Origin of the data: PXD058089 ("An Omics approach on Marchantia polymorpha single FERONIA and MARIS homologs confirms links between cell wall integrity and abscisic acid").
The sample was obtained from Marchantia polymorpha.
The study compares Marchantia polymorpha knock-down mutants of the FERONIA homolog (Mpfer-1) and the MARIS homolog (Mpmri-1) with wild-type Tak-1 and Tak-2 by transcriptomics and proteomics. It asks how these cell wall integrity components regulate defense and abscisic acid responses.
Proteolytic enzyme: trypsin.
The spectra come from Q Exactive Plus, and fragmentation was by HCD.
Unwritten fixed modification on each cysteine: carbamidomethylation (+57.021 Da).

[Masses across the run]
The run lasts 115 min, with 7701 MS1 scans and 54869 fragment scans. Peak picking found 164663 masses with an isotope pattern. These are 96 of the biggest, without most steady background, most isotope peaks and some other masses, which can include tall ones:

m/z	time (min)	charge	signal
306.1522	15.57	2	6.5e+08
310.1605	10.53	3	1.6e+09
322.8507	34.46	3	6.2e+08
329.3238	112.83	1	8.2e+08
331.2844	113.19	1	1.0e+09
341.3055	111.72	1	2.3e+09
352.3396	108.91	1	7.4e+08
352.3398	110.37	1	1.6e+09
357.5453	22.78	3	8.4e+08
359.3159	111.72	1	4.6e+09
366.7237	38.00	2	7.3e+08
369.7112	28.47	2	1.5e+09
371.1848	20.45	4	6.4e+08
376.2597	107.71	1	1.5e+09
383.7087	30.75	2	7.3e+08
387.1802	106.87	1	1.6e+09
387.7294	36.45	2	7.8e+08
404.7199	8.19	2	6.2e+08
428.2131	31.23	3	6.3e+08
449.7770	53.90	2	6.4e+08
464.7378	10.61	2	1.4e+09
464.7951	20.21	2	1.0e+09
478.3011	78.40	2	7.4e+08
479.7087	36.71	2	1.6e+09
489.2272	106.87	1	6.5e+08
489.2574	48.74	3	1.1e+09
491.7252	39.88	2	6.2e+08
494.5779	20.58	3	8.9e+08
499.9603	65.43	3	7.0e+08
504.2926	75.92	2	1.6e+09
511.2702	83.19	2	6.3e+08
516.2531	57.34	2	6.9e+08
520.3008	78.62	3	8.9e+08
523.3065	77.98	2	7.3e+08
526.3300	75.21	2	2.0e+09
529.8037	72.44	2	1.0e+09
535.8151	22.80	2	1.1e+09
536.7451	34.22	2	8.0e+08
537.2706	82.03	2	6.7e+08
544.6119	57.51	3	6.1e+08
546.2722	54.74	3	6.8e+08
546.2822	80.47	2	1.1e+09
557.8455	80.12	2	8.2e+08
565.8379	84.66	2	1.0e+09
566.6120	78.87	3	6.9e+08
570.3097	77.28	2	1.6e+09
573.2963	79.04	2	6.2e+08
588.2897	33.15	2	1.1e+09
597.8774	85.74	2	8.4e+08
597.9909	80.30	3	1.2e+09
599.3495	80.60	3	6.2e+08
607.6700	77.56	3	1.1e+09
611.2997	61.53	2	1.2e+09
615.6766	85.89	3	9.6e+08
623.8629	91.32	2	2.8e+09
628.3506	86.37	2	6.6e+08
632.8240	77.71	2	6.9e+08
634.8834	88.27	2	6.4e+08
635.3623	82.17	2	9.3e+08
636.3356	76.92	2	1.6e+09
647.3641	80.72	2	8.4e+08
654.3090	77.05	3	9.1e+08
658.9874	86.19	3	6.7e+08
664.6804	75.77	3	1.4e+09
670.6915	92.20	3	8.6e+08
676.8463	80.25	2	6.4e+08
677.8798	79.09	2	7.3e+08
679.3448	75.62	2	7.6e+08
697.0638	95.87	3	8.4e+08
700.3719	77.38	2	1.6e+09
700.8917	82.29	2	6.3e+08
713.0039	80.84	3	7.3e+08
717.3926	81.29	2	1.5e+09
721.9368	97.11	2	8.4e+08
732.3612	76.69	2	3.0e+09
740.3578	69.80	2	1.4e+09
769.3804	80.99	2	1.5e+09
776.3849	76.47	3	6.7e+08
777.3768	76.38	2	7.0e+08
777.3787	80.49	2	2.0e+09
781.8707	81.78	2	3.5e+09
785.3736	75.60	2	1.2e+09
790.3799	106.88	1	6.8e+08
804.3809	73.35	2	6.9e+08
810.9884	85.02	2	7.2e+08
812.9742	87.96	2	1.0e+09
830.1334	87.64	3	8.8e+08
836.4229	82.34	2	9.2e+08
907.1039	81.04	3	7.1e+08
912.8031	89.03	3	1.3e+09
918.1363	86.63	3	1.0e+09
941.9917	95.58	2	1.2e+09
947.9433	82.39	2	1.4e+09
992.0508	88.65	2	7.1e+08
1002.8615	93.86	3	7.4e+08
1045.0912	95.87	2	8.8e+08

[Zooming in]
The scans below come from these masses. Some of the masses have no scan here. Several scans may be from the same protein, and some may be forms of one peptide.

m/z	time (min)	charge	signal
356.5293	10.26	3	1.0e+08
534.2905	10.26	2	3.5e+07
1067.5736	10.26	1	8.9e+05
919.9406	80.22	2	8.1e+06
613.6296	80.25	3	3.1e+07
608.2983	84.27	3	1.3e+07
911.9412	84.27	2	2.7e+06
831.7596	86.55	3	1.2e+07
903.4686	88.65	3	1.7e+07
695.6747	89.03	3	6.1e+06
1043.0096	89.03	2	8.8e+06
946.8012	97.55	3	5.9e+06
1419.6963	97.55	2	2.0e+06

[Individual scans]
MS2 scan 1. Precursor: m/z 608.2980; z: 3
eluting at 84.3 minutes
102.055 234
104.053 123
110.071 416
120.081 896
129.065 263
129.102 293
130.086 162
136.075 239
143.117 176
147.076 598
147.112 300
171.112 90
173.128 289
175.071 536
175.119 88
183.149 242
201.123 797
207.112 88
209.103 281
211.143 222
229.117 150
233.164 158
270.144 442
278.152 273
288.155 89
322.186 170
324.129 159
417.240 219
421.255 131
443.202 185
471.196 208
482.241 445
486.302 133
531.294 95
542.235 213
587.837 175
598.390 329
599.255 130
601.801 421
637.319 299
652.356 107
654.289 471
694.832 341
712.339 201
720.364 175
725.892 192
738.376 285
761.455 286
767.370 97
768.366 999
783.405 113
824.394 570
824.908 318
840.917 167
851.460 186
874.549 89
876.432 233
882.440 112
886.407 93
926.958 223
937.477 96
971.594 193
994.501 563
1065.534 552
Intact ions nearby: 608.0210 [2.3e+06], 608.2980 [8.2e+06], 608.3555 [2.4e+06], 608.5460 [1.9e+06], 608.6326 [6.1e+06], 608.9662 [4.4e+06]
Explained peaks: y1 = 147.112, y2 = 278.152, y4 = 482.241, y6 = 654.289, y7 = 767.370, y8 = 824.394, y9 = 937.477, y10 = 994.501, y11 = 1065.534, y12^2 = 601.801, y13^2 = 637.319, y14^2 = 694.832, y15^2 = 768.366, y16^2 = 824.908, b2 = 175.071, b3 = 288.155, b9 = 886.407, y1-18 = 129.102, y1-17 = 130.086, b3-18 = 270.144, a2 = 147.076, int AG = 129.065, int GI-28 = 143.117, int GI = 171.112, int SI-28 = 173.128, int SI = 201.123, int AH = 209.103, int DAH = 324.129, int FDAH = 471.196, imm. M = 104.053, imm. H = 110.071, imm. F = 120.081
Interpretation: SSIFDAHAGIGLGDGFMK (99%)
Protein: a variant or close relative of Glyceraldehyde-3-phosphate dehydrogenase (AXG93_4666s1030, A0A176W3A2)

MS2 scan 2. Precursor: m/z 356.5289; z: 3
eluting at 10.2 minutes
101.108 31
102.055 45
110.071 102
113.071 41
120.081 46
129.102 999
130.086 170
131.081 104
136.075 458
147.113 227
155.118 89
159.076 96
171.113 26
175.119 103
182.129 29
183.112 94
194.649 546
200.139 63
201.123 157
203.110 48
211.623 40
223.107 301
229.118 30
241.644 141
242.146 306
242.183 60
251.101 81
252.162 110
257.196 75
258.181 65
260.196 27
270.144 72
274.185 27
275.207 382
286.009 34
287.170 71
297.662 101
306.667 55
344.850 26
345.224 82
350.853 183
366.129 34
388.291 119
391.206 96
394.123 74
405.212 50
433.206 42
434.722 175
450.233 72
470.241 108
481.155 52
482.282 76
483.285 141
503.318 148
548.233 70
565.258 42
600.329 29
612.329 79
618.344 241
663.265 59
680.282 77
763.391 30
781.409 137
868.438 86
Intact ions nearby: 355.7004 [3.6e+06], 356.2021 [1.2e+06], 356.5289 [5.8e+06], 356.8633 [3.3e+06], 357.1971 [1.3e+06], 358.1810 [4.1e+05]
Explained peaks: y1 = 147.113, y2 = 275.207, y3 = 388.291, y3^2 = 194.649, y4 = 503.318, y4^2 = 252.162, y5 = 618.344, y6 = 781.409, y6^2 = 391.206, y7 = 868.438, y7^2 = 434.722, y8^2 = 470.241, b2 = 200.139, b3 = 287.170, b4 = 450.233, b5 = 565.258, b6 = 680.282, y1-18 = 129.102, y1-17 = 130.086, y2-18 = 257.196, y2-17 = 258.181, y5-18 = 600.329, y6-18 = 763.391, b2-18 = 182.129, b2-17 = 183.112, b3-17 = 270.144, b4-17 = 433.206, b5-17 = 548.233, b6-17 = 663.265, a1 = 101.108, parent-17^3 = 350.853, int AS-28 = 131.081, int AS = 159.076, int DI-28 = 201.123, int SY-28 = 223.107, int DI = 229.118, int SY = 251.101, int SYD = 366.129, int YDD = 394.123, int SYDD = 481.155, imm. Y = 136.075
Interpretation: KASYDDIKK (99%)
Protein: a variant or close relative of Glyceraldehyde-3-phosphate dehydrogenase (AXG93_4666s1030, A0A176W3A2)

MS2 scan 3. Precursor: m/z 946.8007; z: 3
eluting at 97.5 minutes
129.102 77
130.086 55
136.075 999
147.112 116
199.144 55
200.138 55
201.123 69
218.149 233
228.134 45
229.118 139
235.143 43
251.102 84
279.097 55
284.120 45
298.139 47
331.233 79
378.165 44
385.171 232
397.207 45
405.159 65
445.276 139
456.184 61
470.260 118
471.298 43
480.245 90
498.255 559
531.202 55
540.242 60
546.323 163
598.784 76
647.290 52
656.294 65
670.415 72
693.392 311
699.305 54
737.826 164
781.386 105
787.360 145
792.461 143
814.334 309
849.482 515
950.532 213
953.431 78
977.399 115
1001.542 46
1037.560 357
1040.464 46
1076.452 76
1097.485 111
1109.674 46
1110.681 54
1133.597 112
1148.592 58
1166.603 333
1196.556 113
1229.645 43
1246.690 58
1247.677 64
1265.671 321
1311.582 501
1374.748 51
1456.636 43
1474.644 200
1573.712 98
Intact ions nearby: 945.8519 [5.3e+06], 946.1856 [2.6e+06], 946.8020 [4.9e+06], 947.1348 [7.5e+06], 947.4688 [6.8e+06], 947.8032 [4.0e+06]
Explained peaks: y1 = 147.112, y2 = 218.149, y3 = 331.233, y4 = 445.276, y5 = 546.323, y6 = 693.392, y7 = 792.461, y8 = 849.482, y9 = 950.532, y10 = 1037.560, y11 = 1166.603, y12 = 1265.671, b4 = 385.171, b5 = 498.255, b7 = 781.386, b9 = 953.431, b10 = 1040.464, b11 = 1097.485, b12 = 1196.556, b13 = 1311.582, b14 = 1474.644, b15 = 1573.712, y1-18 = 129.102, y1-17 = 130.086, y2-18 = 200.138, y2-17 = 201.123, y11-18 = 1148.592, b5-18 = 480.245, b14-18 = 1456.636, a5 = 470.260, int VV = 199.144, int NI = 228.134, int DI = 229.118, int DY-28 = 251.102, int DY = 279.097, int VDY = 378.165, int PADI = 397.207, int PWGD = 456.184, imm. Y = 136.075
Interpretation: TPADIPWGDSGVDYVVESTGVFTNIAK (98%)
Protein: a variant or close relative of Glyceraldehyde-3-phosphate dehydrogenase (AXG93_4666s1030, A0A176W3A2)

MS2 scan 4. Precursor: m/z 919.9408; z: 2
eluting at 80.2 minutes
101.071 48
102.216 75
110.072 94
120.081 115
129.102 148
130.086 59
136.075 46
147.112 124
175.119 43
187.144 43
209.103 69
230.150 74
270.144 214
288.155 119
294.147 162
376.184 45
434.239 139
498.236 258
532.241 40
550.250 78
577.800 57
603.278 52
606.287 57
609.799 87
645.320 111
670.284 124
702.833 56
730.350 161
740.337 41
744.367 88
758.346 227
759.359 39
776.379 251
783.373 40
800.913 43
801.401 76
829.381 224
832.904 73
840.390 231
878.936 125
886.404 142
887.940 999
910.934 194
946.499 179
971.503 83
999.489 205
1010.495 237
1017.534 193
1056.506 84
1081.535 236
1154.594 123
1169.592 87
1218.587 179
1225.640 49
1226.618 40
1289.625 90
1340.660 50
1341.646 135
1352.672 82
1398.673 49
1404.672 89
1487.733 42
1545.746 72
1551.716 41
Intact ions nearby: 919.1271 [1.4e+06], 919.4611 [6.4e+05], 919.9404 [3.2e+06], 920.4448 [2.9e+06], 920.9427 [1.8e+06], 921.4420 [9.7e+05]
Relative to scan 1, the neutral mass is about 15.99 Da heavier. The peaks in common include that scan's b3, b9 and y1. Shifted by that mass: that scan's y2 to 294.147, y4 to 498.236, y6 to 670.284, y7 to 783.373, y8 to 840.390.
Explained peaks: y1 = 147.112, y2 = 294.147, y4 = 498.236, y6 = 670.284, y7 = 783.373, y8 = 840.390, y10 = 1010.495, y11 = 1081.535, y12 = 1218.587, y12^2 = 609.799, y13 = 1289.625, y13^2 = 645.320, y14 = 1404.672, y14^2 = 702.833, y15 = 1551.716, y16^2 = 832.904, b3 = 288.155, b5 = 550.250, b7 = 758.346, b8 = 829.381, b9 = 886.404, b10 = 999.489, b11 = 1056.506, b12 = 1169.592, b13 = 1226.618, b14 = 1341.646, b15 = 1398.673, b16 = 1545.746, y1-18 = 129.102, y1-17 = 130.086, y2-64 = 230.150, y4-64 = 434.239, y6-64 = 606.287, y10-64 = 946.499, y11-64 = 1017.534, y12-64 = 1154.594, y12-64^2 = 577.800, y14-64 = 1340.660, y15-64 = 1487.733, y16-64^2 = 800.913, b3-18 = 270.144, b5-18 = 532.241, b6-18 = 603.278, b7-18 = 740.337, a7 = 730.350, parent-64^2 = 887.940, parent-18^2 = 910.934, int AH = 209.103, int IFD = 376.184, imm. H = 110.072, imm. F = 120.081
Interpretation: SSIFDAHAGIGLGDGFM[+15.9949]K (99%)
Protein: a variant or close relative of Glyceraldehyde-3-phosphate dehydrogenase (AXG93_4666s1030, A0A176W3A2)

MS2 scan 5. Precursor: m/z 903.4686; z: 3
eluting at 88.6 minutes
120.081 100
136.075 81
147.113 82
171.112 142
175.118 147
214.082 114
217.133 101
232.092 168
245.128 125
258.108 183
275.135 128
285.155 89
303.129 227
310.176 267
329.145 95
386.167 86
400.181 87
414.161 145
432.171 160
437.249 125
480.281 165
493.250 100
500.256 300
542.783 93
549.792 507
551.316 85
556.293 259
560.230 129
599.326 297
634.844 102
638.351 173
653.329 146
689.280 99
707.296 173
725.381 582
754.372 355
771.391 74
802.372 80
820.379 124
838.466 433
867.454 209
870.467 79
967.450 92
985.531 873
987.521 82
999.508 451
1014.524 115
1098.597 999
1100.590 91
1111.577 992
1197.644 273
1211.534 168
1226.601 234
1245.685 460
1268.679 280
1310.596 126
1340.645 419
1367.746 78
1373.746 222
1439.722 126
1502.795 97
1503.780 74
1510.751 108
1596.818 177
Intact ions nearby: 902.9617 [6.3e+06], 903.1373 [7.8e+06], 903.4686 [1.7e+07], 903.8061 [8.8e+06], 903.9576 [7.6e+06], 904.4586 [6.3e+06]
Explained peaks: y1 = 175.118, y3 = 437.249, y5 = 653.329, y6 = 754.372, y7 = 867.454, y8 = 1014.524, y9 = 1111.577, y9^2 = 556.293, y10 = 1226.601, y11 = 1340.645, y12 = 1439.722, y13 = 1510.751, b7 = 771.391, b8 = 870.467, b9 = 999.508, b9^2 = 500.256, b10^2 = 549.792, b11 = 1197.644, b11^2 = 599.326, b12 = 1268.679, b12^2 = 634.844, b13 = 1367.746, b15 = 1596.818, int VA = 171.112, int PF-28 = 217.133, int PF = 245.128, int AVN = 285.155, int VND = 329.145, int AVND = 400.181, imm. F = 120.081, imm. Y = 136.075
Interpretation: IALSRDDVEVVAVNDPFLTTDYVR isolated at M+1 (99%)
Protein: Glyceraldehyde-3-phosphate dehydrogenase (AXG93_4666s1030, A0A176W3A2)

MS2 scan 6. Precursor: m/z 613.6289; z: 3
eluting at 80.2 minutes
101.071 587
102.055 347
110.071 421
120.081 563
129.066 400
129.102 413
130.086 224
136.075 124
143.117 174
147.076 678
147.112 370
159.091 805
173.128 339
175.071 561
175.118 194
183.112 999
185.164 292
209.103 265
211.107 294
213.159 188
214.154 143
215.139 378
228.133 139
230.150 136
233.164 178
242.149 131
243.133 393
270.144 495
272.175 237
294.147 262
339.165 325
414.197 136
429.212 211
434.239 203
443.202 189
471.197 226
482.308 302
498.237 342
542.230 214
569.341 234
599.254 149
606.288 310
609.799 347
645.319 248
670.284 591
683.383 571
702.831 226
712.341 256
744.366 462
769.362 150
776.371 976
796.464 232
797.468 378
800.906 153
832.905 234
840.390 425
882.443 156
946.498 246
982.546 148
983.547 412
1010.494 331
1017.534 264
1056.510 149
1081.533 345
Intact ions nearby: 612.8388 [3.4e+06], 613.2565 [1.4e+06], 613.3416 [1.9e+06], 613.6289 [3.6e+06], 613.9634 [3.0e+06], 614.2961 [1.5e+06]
Same neutral mass as scan 4, at another charge and at about the same time. Recurring here: scan 4's y6, y8, y10, y11, y12^2, y13^2, y14^2 and y16^2.
Explained peaks: y1 = 147.112, y2 = 294.147, y4 = 498.237, y6 = 670.284, y8 = 840.390, y10 = 1010.494, y11 = 1081.533, y12^2 = 609.799, y13^2 = 645.319, y14^2 = 702.831, y15^2 = 776.371, y16^2 = 832.905, b2 = 175.071, b11 = 1056.510, y1-18 = 129.102, y1-17 = 130.086, y2-64 = 230.150, y4-64 = 434.239, y6-64 = 606.288, y10-64 = 946.498, y11-64 = 1017.534, y15-64^2 = 744.366, y16-64^2 = 800.906, b3-18 = 270.144, a2 = 147.076, int GIG = 228.133, int AGI = 242.149, int FDAH = 471.197, imm. H = 110.071, imm. F = 120.081
Interpretation: SSIFDAHAGIGLGDGFM[+15.9949]K (99%)
Protein: a variant or close relative of Glyceraldehyde-3-phosphate dehydrogenase (AXG93_4666s1030, A0A176W3A2)
Likely co-fragmented peptide: LEWLNSPPLR (2+, m/z 612.84): y1 = 175.118, b2 = 243.133, b3 = 429.212, y4 = 482.308, y5 = 569.341, y6 = 683.383, y7 = 796.464, y8 = 982.546

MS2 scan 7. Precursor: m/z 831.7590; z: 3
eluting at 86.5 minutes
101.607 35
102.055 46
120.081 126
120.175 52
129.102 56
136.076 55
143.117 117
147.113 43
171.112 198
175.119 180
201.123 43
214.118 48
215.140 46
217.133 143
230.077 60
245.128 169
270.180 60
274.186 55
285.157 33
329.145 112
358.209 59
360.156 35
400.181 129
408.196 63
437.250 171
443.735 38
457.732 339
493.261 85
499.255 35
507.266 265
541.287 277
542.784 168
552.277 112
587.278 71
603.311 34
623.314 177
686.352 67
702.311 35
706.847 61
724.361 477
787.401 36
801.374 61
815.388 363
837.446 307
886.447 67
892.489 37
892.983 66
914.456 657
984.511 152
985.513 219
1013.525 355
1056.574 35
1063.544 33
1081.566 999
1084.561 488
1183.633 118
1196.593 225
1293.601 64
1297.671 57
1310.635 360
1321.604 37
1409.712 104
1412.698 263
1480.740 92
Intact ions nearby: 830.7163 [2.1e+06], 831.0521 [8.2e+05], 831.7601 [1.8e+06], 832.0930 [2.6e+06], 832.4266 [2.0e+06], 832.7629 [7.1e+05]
Explained peaks: y1 = 175.119, y2 = 274.186, y3 = 437.250, y4 = 552.277, y5 = 623.314, y6 = 724.361, y7 = 837.446, y8 = 984.511, y9 = 1081.566, y9^2 = 541.287, y10 = 1196.593, y11 = 1310.635, y12 = 1409.712, y13 = 1480.740, b2 = 201.123, b5 = 587.278, b6 = 686.352, b7 = 815.388, b7^2 = 408.196, b8 = 914.456, b8^2 = 457.732, b9 = 1013.525, b9^2 = 507.266, b10 = 1084.561, b10^2 = 542.784, b11 = 1183.633, b12 = 1297.671, b13 = 1412.698, b13^2 = 706.847, y11-17 = 1293.601, a10 = 1056.574, int VA-28 = 143.117, int VA = 171.112, int VN = 214.118, int LT = 215.140, int PF-28 = 217.133, int ND = 230.077, int PF = 245.128, int VVA = 270.180, int AVN = 285.157, int VND = 329.145, int DPF = 360.156, int AVND = 400.181, imm. E = 102.055, imm. F = 120.081, imm. Y = 136.076
Interpretation: LSRDDVEVVAVNDPFLTADYVR (99%)
Protein: a variant or close relative of Glyceraldehyde-3-phosphate dehydrogenase (AXG93_4666s1030, A0A176W3A2)

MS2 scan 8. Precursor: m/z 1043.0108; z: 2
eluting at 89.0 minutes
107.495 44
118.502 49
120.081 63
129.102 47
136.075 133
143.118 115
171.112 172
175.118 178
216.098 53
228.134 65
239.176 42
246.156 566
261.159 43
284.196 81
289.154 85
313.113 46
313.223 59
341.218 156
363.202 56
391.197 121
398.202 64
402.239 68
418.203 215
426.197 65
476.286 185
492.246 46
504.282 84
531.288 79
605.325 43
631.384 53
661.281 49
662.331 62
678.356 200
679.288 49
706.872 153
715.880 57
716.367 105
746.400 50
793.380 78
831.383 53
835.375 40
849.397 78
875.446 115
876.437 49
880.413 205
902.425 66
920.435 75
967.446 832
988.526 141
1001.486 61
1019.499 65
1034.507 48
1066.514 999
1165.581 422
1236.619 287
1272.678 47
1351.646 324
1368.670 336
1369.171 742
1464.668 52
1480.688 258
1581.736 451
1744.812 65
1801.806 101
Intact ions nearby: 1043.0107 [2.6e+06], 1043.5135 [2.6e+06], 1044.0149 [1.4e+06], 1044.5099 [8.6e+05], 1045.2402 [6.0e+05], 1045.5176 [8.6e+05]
Explained peaks: y1 = 175.118, y2 = 246.156, y4 = 418.203, y5 = 531.288, y6 = 678.356, y7 = 793.380, y8 = 880.413, y9 = 967.446, y10 = 1066.514, y11 = 1165.581, y12 = 1236.619, y13 = 1351.646, y14 = 1480.688, y15 = 1581.736, y16 = 1744.812, y17 = 1801.806, b2 = 171.112, b3 = 284.196, b4 = 341.218, b5 = 504.282, b6 = 605.325, b8 = 849.397, b9 = 920.435, b10 = 1019.499, b8-18 = 831.383, b9-18 = 902.425, b10-18 = 1001.486, a2 = 143.118, a4 = 313.223, a5 = 476.286, int FI = 261.159, imm. F = 120.081, imm. Y = 136.075
Interpretation: GILGYTEDAVVSSDFIGDAR (99%)
Protein: a variant or close relative of Glyceraldehyde-3-phosphate dehydrogenase (AXG93_4666s1030, A0A176W3A2)

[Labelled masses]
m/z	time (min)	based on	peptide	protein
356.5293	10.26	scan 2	KASYDDIKK	a variant or close relative of Glyceraldehyde-3-phosphate dehydrogenase (A0A176W3A2)
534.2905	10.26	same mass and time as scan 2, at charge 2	KASYDDIKK	a variant or close relative of Glyceraldehyde-3-phosphate dehydrogenase (A0A176W3A2)
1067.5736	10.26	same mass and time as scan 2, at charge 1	KASYDDIKK	a variant or close relative of Glyceraldehyde-3-phosphate dehydrogenase (A0A176W3A2)
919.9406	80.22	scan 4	SSIFDAHAGIGLGDGFM[+15.9949]K	a variant or close relative of Glyceraldehyde-3-phosphate dehydrogenase (A0A176W3A2)
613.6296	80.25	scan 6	SSIFDAHAGIGLGDGFM[+15.9949]K	a variant or close relative of Glyceraldehyde-3-phosphate dehydrogenase (A0A176W3A2)
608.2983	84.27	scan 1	SSIFDAHAGIGLGDGFMK	a variant or close relative of Glyceraldehyde-3-phosphate dehydrogenase (A0A176W3A2)
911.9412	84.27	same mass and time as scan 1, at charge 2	SSIFDAHAGIGLGDGFMK	a variant or close relative of Glyceraldehyde-3-phosphate dehydrogenase (A0A176W3A2)
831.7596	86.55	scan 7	LSRDDVEVVAVNDPFLTADYVR	a variant or close relative of Glyceraldehyde-3-phosphate dehydrogenase (A0A176W3A2)
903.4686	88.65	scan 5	IALSRDDVEVVAVNDPFLTTDYVR isolated at M+1	Glyceraldehyde-3-phosphate dehydrogenase (A0A176W3A2)
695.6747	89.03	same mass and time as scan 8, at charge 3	GILGYTEDAVVSSDFIGDAR	a variant or close relative of Glyceraldehyde-3-phosphate dehydrogenase (A0A176W3A2)
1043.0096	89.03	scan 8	GILGYTEDAVVSSDFIGDAR	a variant or close relative of Glyceraldehyde-3-phosphate dehydrogenase (A0A176W3A2)
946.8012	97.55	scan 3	TPADIPWGDSGVDYVVESTGVFTNIAK	a variant or close relative of Glyceraldehyde-3-phosphate dehydrogenase (A0A176W3A2)
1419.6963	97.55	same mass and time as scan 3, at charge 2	TPADIPWGDSGVDYVVESTGVFTNIAK	a variant or close relative of Glyceraldehyde-3-phosphate dehydrogenase (A0A176W3A2)

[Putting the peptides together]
- Scans 1, 2, 3, 4, 5, 6, 7 and 8: 6 peptides of Glyceraldehyde-3-phosphate dehydrogenase (AXG93_4666s1030, A0A176W3A2) or of its close relatives.